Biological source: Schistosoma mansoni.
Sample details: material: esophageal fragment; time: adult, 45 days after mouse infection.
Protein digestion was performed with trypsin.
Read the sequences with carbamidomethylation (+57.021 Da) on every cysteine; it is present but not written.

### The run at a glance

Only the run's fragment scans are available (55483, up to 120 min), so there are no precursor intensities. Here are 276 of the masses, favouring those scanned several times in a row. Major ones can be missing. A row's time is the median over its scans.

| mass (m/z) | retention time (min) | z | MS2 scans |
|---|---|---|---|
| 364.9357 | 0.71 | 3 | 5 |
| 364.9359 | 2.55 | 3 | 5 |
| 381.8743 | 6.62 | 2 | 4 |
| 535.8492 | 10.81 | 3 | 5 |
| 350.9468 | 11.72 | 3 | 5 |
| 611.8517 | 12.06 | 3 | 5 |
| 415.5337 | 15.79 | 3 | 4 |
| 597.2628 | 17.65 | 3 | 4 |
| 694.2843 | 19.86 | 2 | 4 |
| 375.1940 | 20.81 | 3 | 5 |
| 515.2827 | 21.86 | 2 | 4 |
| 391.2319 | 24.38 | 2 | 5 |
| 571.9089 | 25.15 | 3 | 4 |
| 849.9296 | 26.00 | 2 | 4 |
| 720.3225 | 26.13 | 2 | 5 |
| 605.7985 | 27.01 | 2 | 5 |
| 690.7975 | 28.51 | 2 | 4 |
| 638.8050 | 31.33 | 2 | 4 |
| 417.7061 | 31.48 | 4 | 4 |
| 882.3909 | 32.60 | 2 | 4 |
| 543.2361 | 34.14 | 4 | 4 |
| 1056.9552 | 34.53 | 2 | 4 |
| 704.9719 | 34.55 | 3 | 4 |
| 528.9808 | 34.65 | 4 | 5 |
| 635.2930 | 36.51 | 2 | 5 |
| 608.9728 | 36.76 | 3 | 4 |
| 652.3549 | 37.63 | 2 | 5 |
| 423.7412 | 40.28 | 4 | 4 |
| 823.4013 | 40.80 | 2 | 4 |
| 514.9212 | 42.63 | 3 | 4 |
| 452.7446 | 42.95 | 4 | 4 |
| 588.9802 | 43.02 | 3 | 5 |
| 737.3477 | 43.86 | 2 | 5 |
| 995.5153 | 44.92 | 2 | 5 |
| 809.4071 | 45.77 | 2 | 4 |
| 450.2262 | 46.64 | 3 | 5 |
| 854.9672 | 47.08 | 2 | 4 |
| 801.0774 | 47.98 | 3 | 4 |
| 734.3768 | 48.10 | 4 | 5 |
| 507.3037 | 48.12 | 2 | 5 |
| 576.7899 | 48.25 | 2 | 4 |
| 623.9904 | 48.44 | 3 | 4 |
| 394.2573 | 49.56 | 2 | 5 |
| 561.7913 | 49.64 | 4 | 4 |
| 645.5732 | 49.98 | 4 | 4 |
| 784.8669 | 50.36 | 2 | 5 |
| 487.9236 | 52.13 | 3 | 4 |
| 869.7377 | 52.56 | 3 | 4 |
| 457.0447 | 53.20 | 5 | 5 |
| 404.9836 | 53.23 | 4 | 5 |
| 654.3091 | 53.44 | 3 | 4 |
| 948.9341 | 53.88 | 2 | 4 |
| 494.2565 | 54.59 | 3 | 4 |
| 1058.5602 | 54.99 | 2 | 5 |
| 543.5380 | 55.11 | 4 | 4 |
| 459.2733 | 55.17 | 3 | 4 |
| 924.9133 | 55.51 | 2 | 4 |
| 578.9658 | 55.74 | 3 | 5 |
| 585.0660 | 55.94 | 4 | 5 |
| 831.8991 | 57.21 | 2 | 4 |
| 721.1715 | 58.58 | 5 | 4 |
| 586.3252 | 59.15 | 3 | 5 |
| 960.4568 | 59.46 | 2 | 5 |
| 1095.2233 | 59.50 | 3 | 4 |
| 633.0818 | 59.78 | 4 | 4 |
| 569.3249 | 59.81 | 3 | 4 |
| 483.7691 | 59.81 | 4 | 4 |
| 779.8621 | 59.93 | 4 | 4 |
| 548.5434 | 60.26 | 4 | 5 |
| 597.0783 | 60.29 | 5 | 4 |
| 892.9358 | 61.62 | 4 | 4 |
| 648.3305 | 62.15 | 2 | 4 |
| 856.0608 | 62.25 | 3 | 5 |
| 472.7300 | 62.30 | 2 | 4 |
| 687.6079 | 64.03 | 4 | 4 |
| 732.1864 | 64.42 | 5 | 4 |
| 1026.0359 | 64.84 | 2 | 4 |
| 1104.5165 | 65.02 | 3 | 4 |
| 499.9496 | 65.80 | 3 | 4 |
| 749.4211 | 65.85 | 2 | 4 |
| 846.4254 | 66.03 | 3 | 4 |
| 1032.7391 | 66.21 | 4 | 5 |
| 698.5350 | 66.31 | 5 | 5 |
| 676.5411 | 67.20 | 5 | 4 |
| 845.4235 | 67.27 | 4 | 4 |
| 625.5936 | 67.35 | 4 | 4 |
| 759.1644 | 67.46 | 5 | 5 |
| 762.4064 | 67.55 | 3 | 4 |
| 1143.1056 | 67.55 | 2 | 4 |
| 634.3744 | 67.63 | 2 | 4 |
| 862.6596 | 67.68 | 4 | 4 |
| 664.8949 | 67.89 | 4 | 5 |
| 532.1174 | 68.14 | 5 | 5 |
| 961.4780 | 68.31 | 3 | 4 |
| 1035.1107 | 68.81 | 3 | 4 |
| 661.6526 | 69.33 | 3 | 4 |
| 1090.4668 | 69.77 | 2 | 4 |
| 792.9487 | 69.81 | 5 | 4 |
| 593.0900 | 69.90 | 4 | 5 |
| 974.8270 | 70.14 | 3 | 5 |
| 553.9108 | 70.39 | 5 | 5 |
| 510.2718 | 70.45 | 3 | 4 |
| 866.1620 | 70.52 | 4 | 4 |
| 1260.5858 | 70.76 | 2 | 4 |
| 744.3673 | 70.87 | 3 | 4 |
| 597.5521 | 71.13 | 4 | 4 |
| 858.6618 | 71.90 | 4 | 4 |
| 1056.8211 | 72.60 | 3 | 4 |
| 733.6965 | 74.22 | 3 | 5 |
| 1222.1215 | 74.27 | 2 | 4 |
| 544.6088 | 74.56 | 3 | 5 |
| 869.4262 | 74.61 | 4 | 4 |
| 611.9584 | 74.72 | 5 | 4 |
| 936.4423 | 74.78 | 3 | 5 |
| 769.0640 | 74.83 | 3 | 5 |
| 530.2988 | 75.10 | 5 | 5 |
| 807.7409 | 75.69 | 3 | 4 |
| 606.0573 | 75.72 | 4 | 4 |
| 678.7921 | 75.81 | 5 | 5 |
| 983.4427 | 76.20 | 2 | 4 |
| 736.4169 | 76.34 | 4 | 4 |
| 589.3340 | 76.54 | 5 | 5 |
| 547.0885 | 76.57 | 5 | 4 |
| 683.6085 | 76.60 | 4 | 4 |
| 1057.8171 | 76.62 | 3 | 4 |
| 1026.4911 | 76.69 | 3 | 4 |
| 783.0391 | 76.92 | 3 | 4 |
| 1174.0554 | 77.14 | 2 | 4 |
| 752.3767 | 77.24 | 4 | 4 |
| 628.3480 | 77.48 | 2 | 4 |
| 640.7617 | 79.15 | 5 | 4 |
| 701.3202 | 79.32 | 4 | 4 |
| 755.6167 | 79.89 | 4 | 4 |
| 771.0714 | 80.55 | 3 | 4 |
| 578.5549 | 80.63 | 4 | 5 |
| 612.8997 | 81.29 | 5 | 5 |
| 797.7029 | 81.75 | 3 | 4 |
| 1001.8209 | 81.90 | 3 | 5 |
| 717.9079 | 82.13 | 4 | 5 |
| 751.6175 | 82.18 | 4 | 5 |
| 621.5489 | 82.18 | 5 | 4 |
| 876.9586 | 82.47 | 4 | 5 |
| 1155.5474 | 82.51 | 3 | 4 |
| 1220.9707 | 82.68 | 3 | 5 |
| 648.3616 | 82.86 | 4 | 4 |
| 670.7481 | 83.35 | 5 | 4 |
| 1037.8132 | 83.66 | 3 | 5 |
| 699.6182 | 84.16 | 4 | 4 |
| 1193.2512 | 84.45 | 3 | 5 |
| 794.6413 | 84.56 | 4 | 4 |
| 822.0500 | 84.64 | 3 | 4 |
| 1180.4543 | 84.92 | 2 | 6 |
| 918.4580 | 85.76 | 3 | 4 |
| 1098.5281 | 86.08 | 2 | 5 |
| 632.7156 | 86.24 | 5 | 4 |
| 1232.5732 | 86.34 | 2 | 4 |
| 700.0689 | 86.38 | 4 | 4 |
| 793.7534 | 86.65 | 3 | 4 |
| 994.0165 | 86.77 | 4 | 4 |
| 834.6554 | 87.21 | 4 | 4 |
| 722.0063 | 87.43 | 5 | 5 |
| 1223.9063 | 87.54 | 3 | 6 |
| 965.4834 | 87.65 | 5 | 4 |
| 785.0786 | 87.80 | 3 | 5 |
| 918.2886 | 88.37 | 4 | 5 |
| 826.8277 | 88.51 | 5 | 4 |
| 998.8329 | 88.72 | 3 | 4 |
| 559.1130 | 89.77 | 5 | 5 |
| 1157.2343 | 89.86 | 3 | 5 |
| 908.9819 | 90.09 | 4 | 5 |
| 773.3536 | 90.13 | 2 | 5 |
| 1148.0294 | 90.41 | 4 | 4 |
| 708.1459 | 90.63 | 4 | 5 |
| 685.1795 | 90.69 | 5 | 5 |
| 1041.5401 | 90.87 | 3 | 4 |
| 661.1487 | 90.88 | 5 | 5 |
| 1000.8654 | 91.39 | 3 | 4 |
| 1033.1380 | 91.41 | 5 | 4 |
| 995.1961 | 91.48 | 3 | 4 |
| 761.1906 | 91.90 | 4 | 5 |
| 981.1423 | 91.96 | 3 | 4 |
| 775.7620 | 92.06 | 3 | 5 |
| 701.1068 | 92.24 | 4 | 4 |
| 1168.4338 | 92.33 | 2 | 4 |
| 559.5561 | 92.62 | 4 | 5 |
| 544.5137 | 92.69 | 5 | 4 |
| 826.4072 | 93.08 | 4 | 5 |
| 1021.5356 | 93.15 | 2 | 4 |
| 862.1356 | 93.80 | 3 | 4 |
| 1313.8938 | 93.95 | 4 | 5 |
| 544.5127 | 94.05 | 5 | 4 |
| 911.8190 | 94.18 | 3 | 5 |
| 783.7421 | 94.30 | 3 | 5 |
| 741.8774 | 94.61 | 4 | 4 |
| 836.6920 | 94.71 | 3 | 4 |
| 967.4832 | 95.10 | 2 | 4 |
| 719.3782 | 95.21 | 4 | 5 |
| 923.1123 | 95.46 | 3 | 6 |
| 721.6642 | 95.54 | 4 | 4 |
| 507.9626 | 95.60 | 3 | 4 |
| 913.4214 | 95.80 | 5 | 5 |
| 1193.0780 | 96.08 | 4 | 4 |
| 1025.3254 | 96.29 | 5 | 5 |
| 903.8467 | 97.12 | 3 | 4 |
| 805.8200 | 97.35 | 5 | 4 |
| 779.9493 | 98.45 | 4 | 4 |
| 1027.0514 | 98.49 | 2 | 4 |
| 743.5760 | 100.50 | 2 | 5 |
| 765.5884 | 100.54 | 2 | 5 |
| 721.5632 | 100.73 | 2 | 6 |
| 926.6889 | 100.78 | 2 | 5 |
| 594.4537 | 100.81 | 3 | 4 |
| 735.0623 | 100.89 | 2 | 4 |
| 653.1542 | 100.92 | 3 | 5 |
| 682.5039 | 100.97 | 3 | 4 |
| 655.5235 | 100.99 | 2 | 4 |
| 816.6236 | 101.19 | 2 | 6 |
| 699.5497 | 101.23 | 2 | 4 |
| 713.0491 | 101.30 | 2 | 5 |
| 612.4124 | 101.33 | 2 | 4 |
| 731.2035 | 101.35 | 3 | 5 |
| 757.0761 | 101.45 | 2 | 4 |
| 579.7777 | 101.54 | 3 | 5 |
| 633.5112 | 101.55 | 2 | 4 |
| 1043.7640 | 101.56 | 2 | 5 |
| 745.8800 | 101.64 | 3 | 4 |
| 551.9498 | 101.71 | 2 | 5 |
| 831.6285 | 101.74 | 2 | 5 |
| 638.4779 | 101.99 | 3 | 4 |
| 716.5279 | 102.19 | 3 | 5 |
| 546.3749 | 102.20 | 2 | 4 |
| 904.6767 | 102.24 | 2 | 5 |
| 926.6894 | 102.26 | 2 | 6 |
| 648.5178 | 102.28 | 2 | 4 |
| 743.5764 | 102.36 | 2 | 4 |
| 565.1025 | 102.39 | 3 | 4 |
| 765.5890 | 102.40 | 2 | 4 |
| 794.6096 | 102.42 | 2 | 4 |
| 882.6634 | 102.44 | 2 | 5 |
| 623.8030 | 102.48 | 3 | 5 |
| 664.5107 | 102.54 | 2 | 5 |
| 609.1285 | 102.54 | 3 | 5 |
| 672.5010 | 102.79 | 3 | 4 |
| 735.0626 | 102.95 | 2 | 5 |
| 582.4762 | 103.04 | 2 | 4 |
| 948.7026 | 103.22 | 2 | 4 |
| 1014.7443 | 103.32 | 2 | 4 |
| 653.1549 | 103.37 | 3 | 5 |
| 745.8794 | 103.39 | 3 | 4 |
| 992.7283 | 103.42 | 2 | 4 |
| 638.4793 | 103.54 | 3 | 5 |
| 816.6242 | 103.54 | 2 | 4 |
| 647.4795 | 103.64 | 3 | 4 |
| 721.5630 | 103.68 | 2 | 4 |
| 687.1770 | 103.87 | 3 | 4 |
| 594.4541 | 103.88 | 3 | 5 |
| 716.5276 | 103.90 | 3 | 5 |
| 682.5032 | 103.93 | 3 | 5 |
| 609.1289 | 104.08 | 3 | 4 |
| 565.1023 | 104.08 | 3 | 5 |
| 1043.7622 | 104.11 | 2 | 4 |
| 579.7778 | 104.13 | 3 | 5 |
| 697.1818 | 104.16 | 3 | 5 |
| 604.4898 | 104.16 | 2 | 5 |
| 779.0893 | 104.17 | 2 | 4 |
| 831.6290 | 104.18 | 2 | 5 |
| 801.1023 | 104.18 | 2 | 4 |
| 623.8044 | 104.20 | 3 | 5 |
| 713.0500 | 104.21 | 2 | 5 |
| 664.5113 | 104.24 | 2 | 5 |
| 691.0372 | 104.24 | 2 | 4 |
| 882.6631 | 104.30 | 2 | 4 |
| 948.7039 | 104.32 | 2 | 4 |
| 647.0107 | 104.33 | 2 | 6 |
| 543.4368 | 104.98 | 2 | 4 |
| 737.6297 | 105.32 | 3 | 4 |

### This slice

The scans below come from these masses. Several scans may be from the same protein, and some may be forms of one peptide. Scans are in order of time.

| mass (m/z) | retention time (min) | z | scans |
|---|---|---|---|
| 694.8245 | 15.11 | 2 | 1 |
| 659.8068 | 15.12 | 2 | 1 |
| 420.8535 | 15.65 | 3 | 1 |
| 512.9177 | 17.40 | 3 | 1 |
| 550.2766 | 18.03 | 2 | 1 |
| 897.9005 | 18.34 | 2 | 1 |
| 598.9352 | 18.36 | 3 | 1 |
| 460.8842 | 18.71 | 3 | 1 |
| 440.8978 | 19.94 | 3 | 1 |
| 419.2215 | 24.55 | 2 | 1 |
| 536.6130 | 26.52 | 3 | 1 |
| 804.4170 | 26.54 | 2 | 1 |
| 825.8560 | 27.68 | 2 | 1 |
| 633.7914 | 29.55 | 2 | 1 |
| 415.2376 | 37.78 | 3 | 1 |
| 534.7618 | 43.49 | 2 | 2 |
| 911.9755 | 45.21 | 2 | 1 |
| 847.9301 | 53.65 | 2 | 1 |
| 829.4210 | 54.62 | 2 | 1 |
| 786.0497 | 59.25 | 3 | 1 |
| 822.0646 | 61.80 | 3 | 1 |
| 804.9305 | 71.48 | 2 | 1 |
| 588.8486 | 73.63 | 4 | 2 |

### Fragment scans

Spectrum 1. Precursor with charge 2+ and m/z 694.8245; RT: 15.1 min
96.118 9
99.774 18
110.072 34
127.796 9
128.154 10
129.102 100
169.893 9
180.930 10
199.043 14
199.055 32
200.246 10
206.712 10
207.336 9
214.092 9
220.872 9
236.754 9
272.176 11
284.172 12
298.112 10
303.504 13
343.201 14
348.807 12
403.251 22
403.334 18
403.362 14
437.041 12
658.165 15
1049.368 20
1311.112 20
Ranked matches:
  KVDNM[Oxidation]NLCNHK	uncertain
Protein: (Dihydro)ceramide Synthase (LAG1) (A0A3Q0KKF1), if the peptide is right
Fragment annotation: 110.072 = H immonium | 129.102 = y1-H2O | 284.172 = y2 | 343.201 = b3

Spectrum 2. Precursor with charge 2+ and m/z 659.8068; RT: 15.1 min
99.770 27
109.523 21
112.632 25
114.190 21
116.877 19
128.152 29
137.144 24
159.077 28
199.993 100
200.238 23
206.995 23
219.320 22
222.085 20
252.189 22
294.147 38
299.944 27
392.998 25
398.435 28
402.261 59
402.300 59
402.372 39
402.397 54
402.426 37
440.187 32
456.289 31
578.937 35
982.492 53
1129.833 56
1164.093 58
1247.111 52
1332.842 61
Ranked matches:
  TGNNATTLHDM[Oxidation]K	uncertain
Protein: LIM zinc-binding domain-containing protein (A0A3Q0KKZ5), if the peptide is right
Fragment annotation: 159.077 = b2 | 294.147 = y2 | 440.187 = b5-H2O | 982.492 = y9-CH4SO

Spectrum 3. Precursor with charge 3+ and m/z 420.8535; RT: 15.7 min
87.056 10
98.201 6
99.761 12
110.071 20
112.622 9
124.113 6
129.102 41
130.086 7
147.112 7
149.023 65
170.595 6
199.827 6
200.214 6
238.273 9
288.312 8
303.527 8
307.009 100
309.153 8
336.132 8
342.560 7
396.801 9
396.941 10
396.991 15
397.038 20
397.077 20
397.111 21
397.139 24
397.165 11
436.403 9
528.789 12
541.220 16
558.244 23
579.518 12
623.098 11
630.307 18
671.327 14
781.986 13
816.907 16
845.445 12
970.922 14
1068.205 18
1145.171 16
Ranked matches:
  VDNM[Oxidation]NLCNHK	probable
Protein: (Dihydro)ceramide Synthase (LAG1) (A0A3Q0KKF1)
Fragment annotation: 87.056 = N immonium | 110.071 = H immonium | 129.102 = y1-H2O | 130.086 = y1-NH3 | 147.112 = y1 | 541.220 = y4-NH3 | 558.244 = y4 | 671.327 = y5

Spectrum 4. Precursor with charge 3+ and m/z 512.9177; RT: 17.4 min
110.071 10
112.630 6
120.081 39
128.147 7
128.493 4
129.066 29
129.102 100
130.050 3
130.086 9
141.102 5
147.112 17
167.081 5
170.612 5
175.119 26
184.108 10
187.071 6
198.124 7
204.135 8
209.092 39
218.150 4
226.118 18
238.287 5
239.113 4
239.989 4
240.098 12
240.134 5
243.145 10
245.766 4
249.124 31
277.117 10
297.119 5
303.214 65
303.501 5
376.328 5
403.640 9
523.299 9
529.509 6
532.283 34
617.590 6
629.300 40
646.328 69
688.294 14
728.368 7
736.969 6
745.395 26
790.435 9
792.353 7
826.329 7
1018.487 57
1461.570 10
Ranked matches:
  NKFESGEVNNDKR	secure
Protein: LIM zinc-binding domain-containing protein (A0A3Q0KKZ5)
Fragment annotation: 120.081 = F immonium | 175.119 = y1 | 187.071 = internal GE | 226.118 = b2-NH3 | 243.145 = b2 | 249.124 = internal FE-CO | 277.117 = internal FE | 303.214 = y2 | 532.283 = y4 | 629.300 = y5-NH3 | 646.328 = y5 | 728.368 = y6-NH3 | 745.395 = y6 | 792.353 = b7 | 1018.487 = y9

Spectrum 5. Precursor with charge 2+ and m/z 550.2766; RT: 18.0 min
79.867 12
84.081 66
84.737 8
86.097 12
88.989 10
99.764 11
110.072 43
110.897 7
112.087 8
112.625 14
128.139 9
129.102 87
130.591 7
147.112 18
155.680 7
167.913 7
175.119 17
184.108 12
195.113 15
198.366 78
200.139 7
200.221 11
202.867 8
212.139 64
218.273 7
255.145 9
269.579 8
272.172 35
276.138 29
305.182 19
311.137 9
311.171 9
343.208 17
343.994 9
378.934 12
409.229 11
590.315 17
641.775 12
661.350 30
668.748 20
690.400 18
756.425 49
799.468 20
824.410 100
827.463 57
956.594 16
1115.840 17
Ranked matches:
  M[Oxidation]KYAGVESAK	secure
Protein: LIM zinc-binding domain-containing protein (A0A3Q0KKZ5)
Fragment annotation: 84.081 = K-NH3 immonium | 129.102 = y1-H2O | 147.112 = y1 | 200.139 = y2-H2O | 212.139 = b2-CH4SO | 276.138 = b2 | 305.182 = y3 | 590.315 = y6 | 661.350 = y7 | 824.410 = y8
Apparently also in the isolation window: VSRPLHHPR/2 at m/z 549.82, with 175.119 = y1 | 272.172 = y2 | 343.208 = b3 | 409.229 = y3 | 690.400 = b6 | 756.425 = y6 | 827.463 = b7

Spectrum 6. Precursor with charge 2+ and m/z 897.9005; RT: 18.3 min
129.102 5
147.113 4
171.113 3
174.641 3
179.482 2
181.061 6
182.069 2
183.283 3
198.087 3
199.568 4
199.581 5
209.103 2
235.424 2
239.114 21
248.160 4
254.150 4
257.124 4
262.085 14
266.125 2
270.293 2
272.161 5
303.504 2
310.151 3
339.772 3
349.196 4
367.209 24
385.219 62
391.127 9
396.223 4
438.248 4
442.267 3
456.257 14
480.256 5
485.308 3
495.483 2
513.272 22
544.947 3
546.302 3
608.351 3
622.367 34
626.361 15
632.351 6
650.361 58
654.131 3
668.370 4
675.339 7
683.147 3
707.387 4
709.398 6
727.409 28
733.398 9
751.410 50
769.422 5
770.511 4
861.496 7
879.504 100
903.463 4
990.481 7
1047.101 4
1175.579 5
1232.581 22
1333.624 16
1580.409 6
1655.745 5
Ranked matches:
  NM[Oxidation]EATGGQSIDEENRK	probable
Protein: LIM zinc-binding domain-containing protein (A0A3Q0KKZ5)
Fragment annotation: 129.102 = y1-H2O | 147.113 = y1 | 198.087 = b2-CH4SO | 262.085 = b2 | 391.127 = b3 | 546.302 = y4 | 675.339 = y5 | 903.463 = y7 | 990.481 = y8 | 1175.579 = y10 | 1232.581 = y11 | 1333.624 = y12

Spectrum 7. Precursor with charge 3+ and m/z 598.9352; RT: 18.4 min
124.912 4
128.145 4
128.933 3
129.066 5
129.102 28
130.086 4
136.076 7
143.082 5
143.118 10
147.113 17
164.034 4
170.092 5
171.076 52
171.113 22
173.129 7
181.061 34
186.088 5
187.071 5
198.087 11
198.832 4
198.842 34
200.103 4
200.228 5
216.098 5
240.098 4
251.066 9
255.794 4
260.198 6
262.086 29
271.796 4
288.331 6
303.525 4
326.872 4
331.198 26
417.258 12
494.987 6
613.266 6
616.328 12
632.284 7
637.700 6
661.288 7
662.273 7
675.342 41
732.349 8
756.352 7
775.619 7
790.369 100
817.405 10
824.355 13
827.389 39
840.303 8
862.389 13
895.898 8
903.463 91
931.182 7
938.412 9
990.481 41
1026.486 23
Same neutral mass as scan 6, in a different charge state and at about the same time. Recurring here: that scan's b2, y1, y5 and y8.
Ranked matches:
  NM[Oxidation]EATGGQSIDEENRK	probable
Protein: LIM zinc-binding domain-containing protein (A0A3Q0KKZ5)
Fragment annotation: 129.102 = y1-H2O | 130.086 = y1-NH3 | 147.113 = y1 | 198.087 = b2-CH4SO | 216.098 = internal TGG | 262.086 = b2 | 417.258 = y3 | 675.342 = y5 | 790.369 = y6 | 990.481 = y8

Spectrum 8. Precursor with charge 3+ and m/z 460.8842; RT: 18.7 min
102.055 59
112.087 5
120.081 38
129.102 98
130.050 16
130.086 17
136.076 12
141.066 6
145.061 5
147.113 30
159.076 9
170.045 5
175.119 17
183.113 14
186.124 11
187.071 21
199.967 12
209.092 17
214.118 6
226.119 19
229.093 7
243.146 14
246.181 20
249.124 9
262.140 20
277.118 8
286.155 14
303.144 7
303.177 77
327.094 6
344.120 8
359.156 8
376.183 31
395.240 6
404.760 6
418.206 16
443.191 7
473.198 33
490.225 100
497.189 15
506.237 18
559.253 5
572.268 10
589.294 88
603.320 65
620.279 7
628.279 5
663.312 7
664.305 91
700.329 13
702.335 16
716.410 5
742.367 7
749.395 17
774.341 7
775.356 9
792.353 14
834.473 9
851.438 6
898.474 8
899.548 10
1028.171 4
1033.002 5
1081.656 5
Against scan 4, this peptide measures about 156.10 Da lighter. Shared peaks include that scan's b2 and b7. Shifted by that mass: that scan's y2 to 147.113 (y1 here), y4 to 376.183 (y3 here), y5 to 490.225 (y4 here), y6 to 589.294 (y5 here).
Ranked matches:
  NKFESGEVNNDK	secure
Protein: LIM zinc-binding domain-containing protein (A0A3Q0KKZ5)
Fragment annotation: 102.055 = E immonium | 120.081 = F immonium | 129.102 = y1-H2O | 130.086 = y1-NH3 | 147.113 = y1 | 226.119 = b2-NH3 | 243.146 = b2 | 262.140 = y2 | 344.120 = internal NND | 359.156 = y3-NH3 | 376.183 = y3 | 443.191 = internal VNND | 473.198 = y4-NH3 | 490.225 = y4 | 572.268 = y5-NH3 | 589.294 = y5 | 663.312 = b6 | 700.329 = y6-H2O | 774.341 = b7-H2O | 775.356 = y7 | 792.353 = b7

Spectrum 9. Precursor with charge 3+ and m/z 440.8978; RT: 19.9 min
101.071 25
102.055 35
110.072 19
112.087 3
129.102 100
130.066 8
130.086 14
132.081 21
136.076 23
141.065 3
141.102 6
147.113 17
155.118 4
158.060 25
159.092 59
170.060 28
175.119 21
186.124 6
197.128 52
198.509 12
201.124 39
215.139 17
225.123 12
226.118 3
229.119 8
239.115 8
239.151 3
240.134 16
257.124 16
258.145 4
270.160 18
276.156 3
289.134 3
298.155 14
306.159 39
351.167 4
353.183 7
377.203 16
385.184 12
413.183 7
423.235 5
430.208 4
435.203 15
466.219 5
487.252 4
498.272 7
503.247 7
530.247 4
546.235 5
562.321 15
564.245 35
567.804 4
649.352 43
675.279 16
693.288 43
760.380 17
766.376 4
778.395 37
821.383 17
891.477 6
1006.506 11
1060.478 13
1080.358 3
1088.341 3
Ranked matches:
  WKDIESGKTEK	secure
Protein: LIM zinc-binding domain-containing protein (A0A3Q0KKZ5)
Fragment annotation: 102.055 = E immonium | 129.102 = y1-H2O | 130.086 = y1-NH3 | 147.113 = y1 | 159.092 = W immonium | 258.145 = y2-H2O | 276.156 = y2 | 298.155 = b2-NH3 | 377.203 = y3 | 413.183 = b3-NH3 | 430.208 = b3 | 562.321 = y5 | 567.804 = y10++ | 649.352 = y6 | 760.380 = y7-H2O | 778.395 = y7 | 891.477 = y8 | 1006.506 = y9
Apparently also in the isolation window: ELQQKEEEMR/3 at m/z 440.55, with 175.119 = y1 | 306.159 = y2 | 435.203 = y3 | 564.245 = y4 | 693.288 = y5 | 821.383 = y6

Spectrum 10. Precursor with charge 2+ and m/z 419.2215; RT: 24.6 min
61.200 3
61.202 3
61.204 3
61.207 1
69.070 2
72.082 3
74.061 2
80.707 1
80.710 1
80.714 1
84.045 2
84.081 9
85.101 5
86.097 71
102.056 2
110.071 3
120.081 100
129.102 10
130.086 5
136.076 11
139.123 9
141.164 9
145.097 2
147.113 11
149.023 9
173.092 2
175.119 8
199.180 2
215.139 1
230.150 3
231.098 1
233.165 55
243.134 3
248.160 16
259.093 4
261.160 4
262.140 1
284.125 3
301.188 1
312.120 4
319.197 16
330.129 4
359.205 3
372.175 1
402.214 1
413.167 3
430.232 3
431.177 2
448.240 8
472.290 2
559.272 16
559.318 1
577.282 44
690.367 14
Ranked matches:
  FIEEATK	secure
Protein: LIM zinc-binding domain-containing protein (A0A3Q0KKZ5)
Fragment annotation: 74.061 = T immonium | 84.045 = E-H2O immonium | 84.081 = K-NH3 immonium | 86.097 = L/I immonium | 102.056 = E immonium | 120.081 = F immonium | 129.102 = y1-H2O | 130.086 = y1-NH3 | 145.097 = internal AT-CO | 147.113 = y1 | 173.092 = internal AT | 215.139 = internal IE-CO | 230.150 = y2-H2O | 231.098 = internal EE-CO | 233.165 = a2 | 243.134 = internal IE | 248.160 = y2 | 259.093 = internal EE | 261.160 = b2 | 301.188 = y3-H2O | 312.120 = internal EEA-H2O | 319.197 = y3 | 330.129 = internal EEA | 372.175 = internal IEE | 430.232 = y4-H2O | 431.177 = internal EEAT | 448.240 = y4 | 559.272 = y5-H2O | 577.282 = y5 | 690.367 = y6

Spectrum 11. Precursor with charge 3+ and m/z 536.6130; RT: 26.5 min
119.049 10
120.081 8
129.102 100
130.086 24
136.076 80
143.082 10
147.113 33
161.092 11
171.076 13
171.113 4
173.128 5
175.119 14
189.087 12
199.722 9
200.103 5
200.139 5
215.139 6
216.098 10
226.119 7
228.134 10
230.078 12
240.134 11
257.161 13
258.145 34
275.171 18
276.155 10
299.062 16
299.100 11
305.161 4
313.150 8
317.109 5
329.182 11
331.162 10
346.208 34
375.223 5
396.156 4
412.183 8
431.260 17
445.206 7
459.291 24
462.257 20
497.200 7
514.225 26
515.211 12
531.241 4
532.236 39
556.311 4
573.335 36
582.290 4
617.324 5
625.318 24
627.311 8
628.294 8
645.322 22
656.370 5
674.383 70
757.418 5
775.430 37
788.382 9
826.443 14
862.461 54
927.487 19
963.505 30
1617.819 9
Ranked matches:
  SKDNSLTSTTNLAQK	secure
Protein: LIM zinc-binding domain-containing protein (A0A3Q0KKZ5)
Fragment annotation: 129.102 = y1-H2O | 130.086 = y1-NH3 | 147.113 = y1 | 161.092 = internal TS-CO | 171.076 = internal TS-H2O | 189.087 = internal TS | 200.103 = internal AQ | 200.139 = internal NL-CO | 215.139 = internal LT | 216.098 = internal TN | 228.134 = internal NL | 230.078 = internal DN | 257.161 = y2-H2O | 258.145 = y2-NH3 | 275.171 = y2 | 299.100 = internal DNS-H2O | 313.150 = b3-H2O | 317.109 = internal DNS | 329.182 = y3-NH3 | 331.162 = b3 | 346.208 = y3 | 445.206 = b4 | 459.291 = y4 | 514.225 = b5-H2O | 515.211 = b5-NH3 | 532.236 = b5 | 556.311 = y5-NH3 | 573.335 = y5 | 617.324 = a6 | 627.311 = b6-H2O | 628.294 = b6-NH3 | 645.322 = b6 | 656.370 = y6-H2O | 674.383 = y6 | 757.418 = y7-H2O | 775.430 = y7 | 862.461 = y8 | 963.505 = y9
Apparently also in the isolation window: KHHM[Oxidation]M[Oxidation]GETDEEYYSVEK/4 at m/z 536.98, with 276.155 = y2 | 375.223 = y3 | 462.257 = y4 | 625.318 = y5 | 788.382 = y6

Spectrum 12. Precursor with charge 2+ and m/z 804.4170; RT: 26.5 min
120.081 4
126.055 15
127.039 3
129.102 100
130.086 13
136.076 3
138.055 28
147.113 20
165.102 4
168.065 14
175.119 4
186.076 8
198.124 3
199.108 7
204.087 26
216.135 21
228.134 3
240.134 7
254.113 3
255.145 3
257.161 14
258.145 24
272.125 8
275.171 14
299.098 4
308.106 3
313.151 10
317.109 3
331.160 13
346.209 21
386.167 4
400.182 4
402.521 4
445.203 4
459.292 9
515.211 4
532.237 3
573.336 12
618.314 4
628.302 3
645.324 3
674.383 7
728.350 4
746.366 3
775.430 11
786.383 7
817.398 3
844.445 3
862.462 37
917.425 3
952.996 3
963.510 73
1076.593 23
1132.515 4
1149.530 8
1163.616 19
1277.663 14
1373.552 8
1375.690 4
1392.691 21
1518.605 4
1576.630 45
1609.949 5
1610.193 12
The same neutral mass as scan 11, in a different charge state and at about the same time. Recurring here: that scan's y2, y3, y4, y5, y6, y7, y8 and y9.
Ranked matches:
  SKDNSLTSTTNLAQK	secure
Protein: LIM zinc-binding domain-containing protein (A0A3Q0KKZ5)
Fragment annotation: 129.102 = y1-H2O | 130.086 = y1-NH3 | 147.113 = y1 | 198.124 = b2-H2O | 199.108 = b2-NH3 | 216.135 = b2 | 228.134 = internal NL | 257.161 = y2-H2O | 258.145 = y2-NH3 | 275.171 = y2 | 299.098 = internal DNS-H2O | 313.151 = b3-H2O | 317.109 = internal DNS | 331.160 = b3 | 346.209 = y3 | 445.203 = b4 | 459.292 = y4 | 515.211 = b5-NH3 | 532.237 = b5 | 573.336 = y5 | 645.324 = b6 | 674.383 = y6 | 728.350 = b7-H2O | 746.366 = b7 | 775.430 = y7 | 844.445 = y8-H2O | 862.462 = y8 | 917.425 = b9-NH3 | 963.510 = y9 | 1076.593 = y10 | 1132.515 = b11-NH3 | 1149.530 = b11 | 1163.616 = y11 | 1277.663 = y12 | 1392.691 = y13

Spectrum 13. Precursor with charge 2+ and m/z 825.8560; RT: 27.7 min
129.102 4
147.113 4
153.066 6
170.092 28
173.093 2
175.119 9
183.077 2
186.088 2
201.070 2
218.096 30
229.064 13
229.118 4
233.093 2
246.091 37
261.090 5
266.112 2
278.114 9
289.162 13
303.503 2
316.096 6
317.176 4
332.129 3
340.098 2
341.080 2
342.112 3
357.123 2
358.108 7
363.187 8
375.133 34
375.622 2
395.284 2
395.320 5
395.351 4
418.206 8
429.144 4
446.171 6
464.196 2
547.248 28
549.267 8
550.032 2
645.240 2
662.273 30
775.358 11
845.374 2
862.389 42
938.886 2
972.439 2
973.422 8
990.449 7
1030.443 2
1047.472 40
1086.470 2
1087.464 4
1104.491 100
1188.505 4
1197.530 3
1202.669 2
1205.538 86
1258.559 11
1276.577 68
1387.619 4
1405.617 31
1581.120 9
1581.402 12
Ranked matches:
  NMEATGGQSIDEENR	secure
Protein: LIM zinc-binding domain-containing protein (A0A3Q0KKZ5)
Fragment annotation: 173.093 = internal AT | 175.119 = y1 | 186.088 = internal GQ | 218.096 = a2 | 229.064 = b2-NH3 | 229.118 = internal ID | 233.093 = internal ME-CO | 246.091 = b2 | 261.090 = internal ME | 289.162 = y2 | 332.129 = internal MEA | 357.123 = b3-H2O | 358.108 = b3-NH3 | 375.133 = b3 | 418.206 = y3 | 429.144 = b4-NH3 | 446.171 = b4 | 547.248 = y4 | 662.273 = y5 | 775.358 = y6 | 862.389 = y7 | 972.439 = y8-H2O | 973.422 = y8-NH3 | 990.449 = y8 | 1030.443 = y9-NH3 | 1047.472 = y9 | 1087.464 = y10-NH3 | 1104.491 = y10 | 1188.505 = y11-NH3 | 1205.538 = y11 | 1258.559 = y12-H2O | 1276.577 = y12 | 1387.619 = y13-H2O | 1405.617 = y13

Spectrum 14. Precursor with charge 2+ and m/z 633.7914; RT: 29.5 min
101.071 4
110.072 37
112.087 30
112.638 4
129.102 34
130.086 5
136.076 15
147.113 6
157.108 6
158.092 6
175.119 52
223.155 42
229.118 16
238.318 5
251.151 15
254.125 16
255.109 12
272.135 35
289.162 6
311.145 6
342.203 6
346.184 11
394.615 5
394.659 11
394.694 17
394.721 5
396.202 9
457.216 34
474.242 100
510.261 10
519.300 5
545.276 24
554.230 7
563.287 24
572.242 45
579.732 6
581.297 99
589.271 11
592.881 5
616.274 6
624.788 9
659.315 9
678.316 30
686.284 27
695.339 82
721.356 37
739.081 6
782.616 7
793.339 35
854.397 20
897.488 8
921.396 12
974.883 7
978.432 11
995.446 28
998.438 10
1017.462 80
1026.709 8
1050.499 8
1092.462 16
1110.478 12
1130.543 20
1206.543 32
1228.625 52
Ranked matches: no peptide assigned

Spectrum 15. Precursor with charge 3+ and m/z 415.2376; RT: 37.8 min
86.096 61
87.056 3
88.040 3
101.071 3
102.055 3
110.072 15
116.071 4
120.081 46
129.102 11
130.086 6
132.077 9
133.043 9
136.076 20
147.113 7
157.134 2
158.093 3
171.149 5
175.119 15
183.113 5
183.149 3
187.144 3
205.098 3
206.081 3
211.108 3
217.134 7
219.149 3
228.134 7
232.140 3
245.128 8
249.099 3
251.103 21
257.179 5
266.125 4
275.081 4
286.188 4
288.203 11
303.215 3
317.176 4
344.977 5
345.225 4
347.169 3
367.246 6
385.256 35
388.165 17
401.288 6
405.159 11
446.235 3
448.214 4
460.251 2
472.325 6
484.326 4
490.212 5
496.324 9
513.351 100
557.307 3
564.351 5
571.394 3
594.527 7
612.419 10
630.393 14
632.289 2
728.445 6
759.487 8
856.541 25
Ranked matches:
  LNCPFVPIRK	secure
Protein: Adenine phosphoribosyltransferase (G4VQJ3)
Fragment annotation: 86.096 = L/I immonium | 87.056 = N immonium | 120.081 = F immonium | 129.102 = y1-H2O | 130.086 = y1-NH3 | 133.043 = C(cam) immonium | 147.113 = y1 | 211.108 = b2-NH3 | 217.134 = internal PF-CO | 228.134 = b2 | 245.128 = internal PF | 257.179 = y4++ | 275.081 = internal NC | 286.188 = y2-NH3 | 303.215 = y2 | 367.246 = internal PIR | 388.165 = b3 | 405.159 = internal CPF | 496.324 = y4-NH3 | 513.351 = y4 | 612.419 = y5 | 632.289 = b5 | 759.487 = y6 | 856.541 = y7

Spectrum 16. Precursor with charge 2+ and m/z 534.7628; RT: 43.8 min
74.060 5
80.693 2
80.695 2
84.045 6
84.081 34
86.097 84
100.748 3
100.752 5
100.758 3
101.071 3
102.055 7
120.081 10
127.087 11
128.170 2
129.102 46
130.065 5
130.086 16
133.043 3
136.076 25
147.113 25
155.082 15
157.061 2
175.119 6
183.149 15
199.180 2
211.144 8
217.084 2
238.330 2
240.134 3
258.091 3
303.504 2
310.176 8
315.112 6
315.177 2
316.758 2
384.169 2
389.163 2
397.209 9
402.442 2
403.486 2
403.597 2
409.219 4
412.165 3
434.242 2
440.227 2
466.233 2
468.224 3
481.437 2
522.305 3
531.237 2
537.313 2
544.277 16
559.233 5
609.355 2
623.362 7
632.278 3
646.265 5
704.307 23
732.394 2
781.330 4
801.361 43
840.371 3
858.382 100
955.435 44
Ranked matches:
  LPGPCFSYK	secure
Protein: Adenine phosphoribosyltransferase (G4VQJ3)
Fragment annotation: 84.081 = K-NH3 immonium | 86.097 = L/I immonium | 120.081 = F immonium | 127.087 = internal PG-CO | 129.102 = y1-H2O | 130.086 = y1-NH3 | 133.043 = C(cam) immonium | 136.076 = Y immonium | 147.113 = y1 | 155.082 = internal PG | 183.149 = a2 | 211.144 = b2 | 258.091 = internal PC | 310.176 = y2 | 315.112 = internal GPC | 397.209 = y3 | 412.165 = internal PGPC | 544.277 = y4 | 559.233 = internal PGPCF | 646.265 = internal PGPCFS | 704.307 = y5 | 801.361 = y6 | 840.371 = y7-H2O | 858.382 = y7 | 955.435 = y8

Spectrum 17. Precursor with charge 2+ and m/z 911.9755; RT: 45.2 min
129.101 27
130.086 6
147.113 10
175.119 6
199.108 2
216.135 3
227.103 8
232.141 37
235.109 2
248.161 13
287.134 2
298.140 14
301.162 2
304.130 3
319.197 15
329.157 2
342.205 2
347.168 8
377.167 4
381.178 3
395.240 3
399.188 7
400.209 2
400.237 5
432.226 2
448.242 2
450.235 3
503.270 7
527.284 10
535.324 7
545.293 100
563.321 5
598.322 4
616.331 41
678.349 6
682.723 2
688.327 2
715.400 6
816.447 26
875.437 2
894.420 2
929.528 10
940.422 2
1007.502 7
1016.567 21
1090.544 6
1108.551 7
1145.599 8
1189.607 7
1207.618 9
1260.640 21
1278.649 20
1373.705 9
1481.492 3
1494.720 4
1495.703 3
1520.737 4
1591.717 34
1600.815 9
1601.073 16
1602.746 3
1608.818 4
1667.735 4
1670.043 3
Ranked matches:
  KSSFIDESITVAPEATK	secure
Protein: LIM zinc-binding domain-containing protein (A0A3Q0KKZ5)
Fragment annotation: 129.101 = y1-H2O | 130.086 = y1-NH3 | 147.113 = y1 | 199.108 = b2-NH3 | 216.135 = b2 | 227.103 = internal PE | 235.109 = internal SF | 248.161 = y2 | 298.140 = internal APE | 319.197 = y3 | 399.188 = internal PEAT | 400.209 = y8-NH3++ | 432.226 = b4-H2O | 448.242 = y4 | 450.235 = b4 | 527.284 = y5-H2O | 535.324 = a5 | 545.293 = y5 | 563.321 = b5 | 598.322 = y6-H2O | 616.331 = y6 | 678.349 = b6 | 715.400 = y7 | 816.447 = y8 | 894.420 = b8 | 929.528 = y9 | 1007.502 = b9 | 1016.567 = y10 | 1090.544 = b10-H2O | 1108.551 = b10 | 1145.599 = y11 | 1189.607 = b11-H2O | 1207.618 = b11 | 1260.640 = y12 | 1278.649 = b12 | 1373.705 = y13

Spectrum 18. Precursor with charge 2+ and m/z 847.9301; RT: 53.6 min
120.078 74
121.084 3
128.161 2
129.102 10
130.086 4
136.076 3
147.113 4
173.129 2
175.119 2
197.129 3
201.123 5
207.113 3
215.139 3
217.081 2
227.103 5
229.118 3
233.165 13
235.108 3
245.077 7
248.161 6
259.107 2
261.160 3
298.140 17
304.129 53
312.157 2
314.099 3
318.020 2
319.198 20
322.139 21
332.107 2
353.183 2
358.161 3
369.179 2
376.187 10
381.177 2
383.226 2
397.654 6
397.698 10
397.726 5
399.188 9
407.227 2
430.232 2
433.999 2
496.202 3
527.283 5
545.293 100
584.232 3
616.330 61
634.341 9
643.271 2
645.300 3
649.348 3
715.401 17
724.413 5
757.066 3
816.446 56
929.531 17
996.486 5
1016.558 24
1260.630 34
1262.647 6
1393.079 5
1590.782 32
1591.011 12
Compared with scan 17, the neutral mass is about 128.09 Da lighter. Shared peaks include scan 17's y3, y5, y6, y7, y8, y9, y10 and y12. Shifted by that mass: scan 17's b4 to 322.139 (b3 here).
Ranked matches:
  SSFIDESITVAPEATK	secure
Protein: LIM zinc-binding domain-containing protein (A0A3Q0KKZ5)
Fragment annotation: 120.078 = F immonium | 129.102 = y1-H2O | 130.086 = y1-NH3 | 147.113 = y1 | 173.129 = internal SI-CO | 197.129 = internal IT-H2O | 201.123 = internal SI | 207.113 = internal SF-CO | 215.139 = internal IT | 217.081 = internal ES | 227.103 = internal PE | 229.118 = internal ID | 233.165 = internal FI-CO | 235.108 = internal SF | 245.077 = internal DE | 248.161 = y2 | 261.160 = internal FI | 298.140 = internal APE | 304.129 = b3-H2O | 314.099 = internal DES-H2O | 319.198 = y3 | 322.139 = b3 | 332.107 = internal DES | 358.161 = internal IDE | 369.179 = internal APEA | 376.187 = internal FID | 399.188 = internal PEAT | 430.232 = y4-H2O | 527.283 = y5-H2O | 545.293 = y5 | 616.330 = y6 | 715.401 = y7 | 816.446 = y8 | 929.531 = y9 | 1016.558 = y10 | 1260.630 = y12 | 1590.782 = y15-NH3

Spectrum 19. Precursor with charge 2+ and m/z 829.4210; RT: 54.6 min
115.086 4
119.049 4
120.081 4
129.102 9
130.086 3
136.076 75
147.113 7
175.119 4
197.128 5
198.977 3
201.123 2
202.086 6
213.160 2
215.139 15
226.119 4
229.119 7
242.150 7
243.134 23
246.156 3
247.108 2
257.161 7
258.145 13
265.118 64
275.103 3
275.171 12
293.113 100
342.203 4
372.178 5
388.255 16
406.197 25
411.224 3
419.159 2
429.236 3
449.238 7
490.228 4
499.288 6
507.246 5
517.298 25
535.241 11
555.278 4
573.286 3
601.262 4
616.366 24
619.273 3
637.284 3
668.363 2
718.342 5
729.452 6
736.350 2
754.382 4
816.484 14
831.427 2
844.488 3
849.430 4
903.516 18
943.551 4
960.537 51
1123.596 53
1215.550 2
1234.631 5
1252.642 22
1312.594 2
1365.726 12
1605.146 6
Ranked matches:
  YELEYGSSIVEIQK	secure
Protein: Adenine phosphoribosyltransferase (G4VQJ3)
Fragment annotation: 129.102 = y1-H2O | 130.086 = y1-NH3 | 136.076 = Y immonium | 147.113 = y1 | 201.123 = internal SI | 213.160 = internal IV | 215.139 = internal EL-CO | 229.119 = internal VE | 242.150 = internal IQ | 243.134 = internal EL | 257.161 = y2-H2O | 258.145 = y2-NH3 | 265.118 = a2 | 275.103 = b2-H2O | 275.171 = y2 | 293.113 = b2 | 342.203 = internal IVE | 372.178 = internal ELE | 388.255 = y3 | 406.197 = b3 | 429.236 = internal SIVE | 499.288 = y4-H2O | 507.246 = a4 | 517.298 = y4 | 535.241 = b4 | 616.366 = y5 | 729.452 = y6 | 816.484 = y7 | 903.516 = y8 | 960.537 = y9 | 1123.596 = y10 | 1234.631 = y11-H2O | 1252.642 = y11 | 1365.726 = y12

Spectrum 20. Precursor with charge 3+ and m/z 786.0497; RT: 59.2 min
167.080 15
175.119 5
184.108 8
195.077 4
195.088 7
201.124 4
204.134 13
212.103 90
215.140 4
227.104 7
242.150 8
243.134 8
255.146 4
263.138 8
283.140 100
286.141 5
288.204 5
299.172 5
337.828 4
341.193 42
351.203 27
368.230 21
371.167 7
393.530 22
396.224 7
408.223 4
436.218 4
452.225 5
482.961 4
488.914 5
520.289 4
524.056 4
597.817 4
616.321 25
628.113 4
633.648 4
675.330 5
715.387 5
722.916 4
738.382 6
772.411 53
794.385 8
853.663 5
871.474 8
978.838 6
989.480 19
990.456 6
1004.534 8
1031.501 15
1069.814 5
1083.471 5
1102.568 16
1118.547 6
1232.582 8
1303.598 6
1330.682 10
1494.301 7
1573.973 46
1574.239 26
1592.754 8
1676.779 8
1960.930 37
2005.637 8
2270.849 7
Ranked matches: unassigned

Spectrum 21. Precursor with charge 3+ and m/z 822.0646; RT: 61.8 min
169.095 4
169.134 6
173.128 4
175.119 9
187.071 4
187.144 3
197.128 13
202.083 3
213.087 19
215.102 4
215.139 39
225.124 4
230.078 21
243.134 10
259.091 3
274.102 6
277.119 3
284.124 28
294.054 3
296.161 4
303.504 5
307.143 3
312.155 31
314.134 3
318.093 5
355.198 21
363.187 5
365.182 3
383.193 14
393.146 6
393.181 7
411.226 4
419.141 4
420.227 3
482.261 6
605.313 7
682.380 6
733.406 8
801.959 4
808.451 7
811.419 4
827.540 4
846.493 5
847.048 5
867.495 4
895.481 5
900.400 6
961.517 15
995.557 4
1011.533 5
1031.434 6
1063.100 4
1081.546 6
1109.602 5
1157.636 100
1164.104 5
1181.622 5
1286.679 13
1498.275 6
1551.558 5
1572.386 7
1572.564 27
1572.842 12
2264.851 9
Ranked matches:
  APDVVTSDDMFEPVDLKEISEK	secure
Protein: LIM zinc-binding domain-containing protein (A0A3Q0KKZ5)
Fragment annotation: 169.095 = b2 | 284.124 = b3 | 312.155 = internal PDV | 318.093 = internal SDD | 355.198 = a4 | 363.187 = y3 | 365.182 = b4-H2O | 383.193 = b4 | 411.226 = internal PDVV | 419.141 = internal TSDD | 482.261 = b5 | 605.313 = y5 | 682.380 = internal PVDLKE | 733.406 = y6 | 846.493 = y7 | 900.400 = b9 | 961.517 = y8 | 1031.434 = b10 | 1157.636 = y10 | 1286.679 = y11

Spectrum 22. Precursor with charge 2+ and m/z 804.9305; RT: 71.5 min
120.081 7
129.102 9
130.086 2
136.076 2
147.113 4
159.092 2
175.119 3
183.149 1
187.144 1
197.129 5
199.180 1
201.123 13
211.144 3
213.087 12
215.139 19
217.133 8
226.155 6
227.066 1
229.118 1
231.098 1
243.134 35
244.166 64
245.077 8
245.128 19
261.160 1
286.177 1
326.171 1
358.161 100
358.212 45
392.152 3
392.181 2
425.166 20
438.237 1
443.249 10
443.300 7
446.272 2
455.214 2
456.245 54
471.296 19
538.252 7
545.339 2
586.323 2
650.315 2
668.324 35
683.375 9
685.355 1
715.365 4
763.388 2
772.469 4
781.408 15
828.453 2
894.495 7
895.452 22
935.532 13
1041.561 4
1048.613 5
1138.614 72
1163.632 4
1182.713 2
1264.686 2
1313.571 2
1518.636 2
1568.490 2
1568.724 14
Ranked matches:
  IEDIPFLLPDPDPK	secure
Protein: (Dihydro)ceramide Synthase (LAG1) (A0A3Q0KKF1)
Fragment annotation: 120.081 = F immonium | 129.102 = y1-H2O | 130.086 = y1-NH3 | 147.113 = y1 | 183.149 = internal IP-CO | 201.123 = internal DI-CO | 211.144 = internal IP | 213.087 = internal PD | 215.139 = a2 | 217.133 = internal PF-CO | 226.155 = y2-H2O | 227.066 = internal ED-H2O | 229.118 = internal DI | 243.134 = b2 | 244.166 = y2 | 245.077 = internal ED | 245.128 = internal PF | 261.160 = internal FL | 326.171 = internal DIP | 358.161 = b3 | 358.212 = internal IPF | 425.166 = internal PDPD | 438.237 = y4-H2O | 455.214 = internal EDIP | 456.245 = y4 | 471.296 = internal IPFL | 650.315 = y6-H2O | 668.324 = y6 | 683.375 = internal PFLLPD | 715.365 = b6 | 781.408 = y7 | 828.453 = b7 | 894.495 = y8 | 1041.561 = y9 | 1138.614 = y10
Apparently also in the isolation window: ITETDIYNLVATVR/2 at m/z 804.43, with 175.119 = y1 | 446.272 = y4 | 545.339 = y5 | 772.469 = y7 | 935.532 = y8 | 1048.613 = y9 | 1264.686 = y11

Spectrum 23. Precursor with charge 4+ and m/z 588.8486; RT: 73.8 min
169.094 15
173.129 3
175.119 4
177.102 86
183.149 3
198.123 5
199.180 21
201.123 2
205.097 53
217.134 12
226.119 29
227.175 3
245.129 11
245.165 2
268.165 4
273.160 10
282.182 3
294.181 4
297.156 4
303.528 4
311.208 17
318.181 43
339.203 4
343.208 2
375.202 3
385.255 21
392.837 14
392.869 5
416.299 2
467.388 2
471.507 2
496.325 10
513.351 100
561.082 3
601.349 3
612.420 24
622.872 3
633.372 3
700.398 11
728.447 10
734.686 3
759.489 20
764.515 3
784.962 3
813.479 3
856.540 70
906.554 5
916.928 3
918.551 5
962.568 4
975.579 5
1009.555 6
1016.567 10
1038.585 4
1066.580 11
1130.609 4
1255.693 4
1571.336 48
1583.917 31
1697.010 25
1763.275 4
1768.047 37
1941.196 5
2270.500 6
Relative to scan 15, this peptide measures about 1108.67 Da heavier. The peaks in common include scan 15's y4, y5, y6 and y7.
Ranked matches:
  GFLLGPALALRLNCPFVPIRK	secure
Protein: Adenine phosphoribosyltransferase (G4VQJ3)
Fragment annotation: 177.102 = a2 | 199.180 = internal LL-CO | 205.097 = b2 | 217.134 = internal PF-CO | 226.119 = internal GPA | 227.175 = internal LL | 245.129 = internal PF | 268.165 = internal LGP | 282.182 = internal PAL | 318.181 = b3 | 339.203 = internal LGPA | 416.299 = y3 | 496.325 = y4-NH3 | 513.351 = y4 | 612.420 = y5 | 700.398 = y11++ | 759.489 = y6 | 856.540 = y7 | 1016.567 = y8 | 1130.609 = y9 | 1583.917 = y13 | 1697.010 = y14 | 1768.047 = y15

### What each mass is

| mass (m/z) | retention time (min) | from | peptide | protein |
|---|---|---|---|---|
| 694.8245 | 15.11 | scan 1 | KVDNM[Oxidation]NLCNHK (uncertain) | (Dihydro)ceramide Synthase (LAG1) (A0A3Q0KKF1), if the peptide is right |
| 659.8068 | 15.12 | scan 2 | TGNNATTLHDM[Oxidation]K (uncertain) | LIM zinc-binding domain-containing protein (A0A3Q0KKZ5), if the peptide is right |
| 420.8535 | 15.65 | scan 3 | VDNM[Oxidation]NLCNHK | (Dihydro)ceramide Synthase (LAG1) (A0A3Q0KKF1) |
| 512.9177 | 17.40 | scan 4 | NKFESGEVNNDKR | LIM zinc-binding domain-containing protein (A0A3Q0KKZ5) |
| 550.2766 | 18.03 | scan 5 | M[Oxidation]KYAGVESAK | LIM zinc-binding domain-containing protein (A0A3Q0KKZ5) |
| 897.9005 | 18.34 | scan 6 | NM[Oxidation]EATGGQSIDEENRK | LIM zinc-binding domain-containing protein (A0A3Q0KKZ5) |
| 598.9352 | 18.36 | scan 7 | NM[Oxidation]EATGGQSIDEENRK | LIM zinc-binding domain-containing protein (A0A3Q0KKZ5) |
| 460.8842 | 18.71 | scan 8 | NKFESGEVNNDK | LIM zinc-binding domain-containing protein (A0A3Q0KKZ5) |
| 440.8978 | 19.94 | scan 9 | WKDIESGKTEK | LIM zinc-binding domain-containing protein (A0A3Q0KKZ5) |
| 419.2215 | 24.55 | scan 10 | FIEEATK | LIM zinc-binding domain-containing protein (A0A3Q0KKZ5) |
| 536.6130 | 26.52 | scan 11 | SKDNSLTSTTNLAQK | LIM zinc-binding domain-containing protein (A0A3Q0KKZ5) |
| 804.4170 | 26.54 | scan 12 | SKDNSLTSTTNLAQK | LIM zinc-binding domain-containing protein (A0A3Q0KKZ5) |
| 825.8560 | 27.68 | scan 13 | NMEATGGQSIDEENR | LIM zinc-binding domain-containing protein (A0A3Q0KKZ5) |
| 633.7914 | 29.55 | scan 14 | unlabelled | - |
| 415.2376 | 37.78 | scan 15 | LNCPFVPIRK | Adenine phosphoribosyltransferase (G4VQJ3) |
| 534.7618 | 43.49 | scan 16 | LPGPCFSYK | Adenine phosphoribosyltransferase (G4VQJ3) |
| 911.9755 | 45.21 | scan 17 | KSSFIDESITVAPEATK | LIM zinc-binding domain-containing protein (A0A3Q0KKZ5) |
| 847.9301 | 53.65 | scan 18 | SSFIDESITVAPEATK | LIM zinc-binding domain-containing protein (A0A3Q0KKZ5) |
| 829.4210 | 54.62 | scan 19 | YELEYGSSIVEIQK | Adenine phosphoribosyltransferase (G4VQJ3) |
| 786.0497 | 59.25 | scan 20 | unlabelled | - |
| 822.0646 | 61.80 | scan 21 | APDVVTSDDMFEPVDLKEISEK | LIM zinc-binding domain-containing protein (A0A3Q0KKZ5) |
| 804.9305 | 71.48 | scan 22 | IEDIPFLLPDPDPK | (Dihydro)ceramide Synthase (LAG1) (A0A3Q0KKF1) |
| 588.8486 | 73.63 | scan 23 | GFLLGPALALRLNCPFVPIRK | Adenine phosphoribosyltransferase (G4VQJ3) |

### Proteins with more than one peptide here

- Scans 3 and 22: 2 peptides of (Dihydro)ceramide Synthase (LAG1) (A0A3Q0KKF1). These scans cover residues 42-55 and 392-401 of its 463 residues. Scan 1 may belong here too.
- Scans 4, 5, 6, 7, 8, 9, 10, 11, 12, 13, 17, 18 and 21: 11 peptides of LIM zinc-binding domain-containing protein (A0A3Q0KKZ5). These scans cover residues 18-32, 68-80, 90-99, 102-108, 144-165, 175-207 and 213-223 of its 445 residues. Scan 2 may belong here too.
- Scans 15, 16, 19 and 23: 4 peptides of Adenine phosphoribosyltransferase (G4VQJ3). These scans cover residues 83-103 and 107-129 of its 196 residues.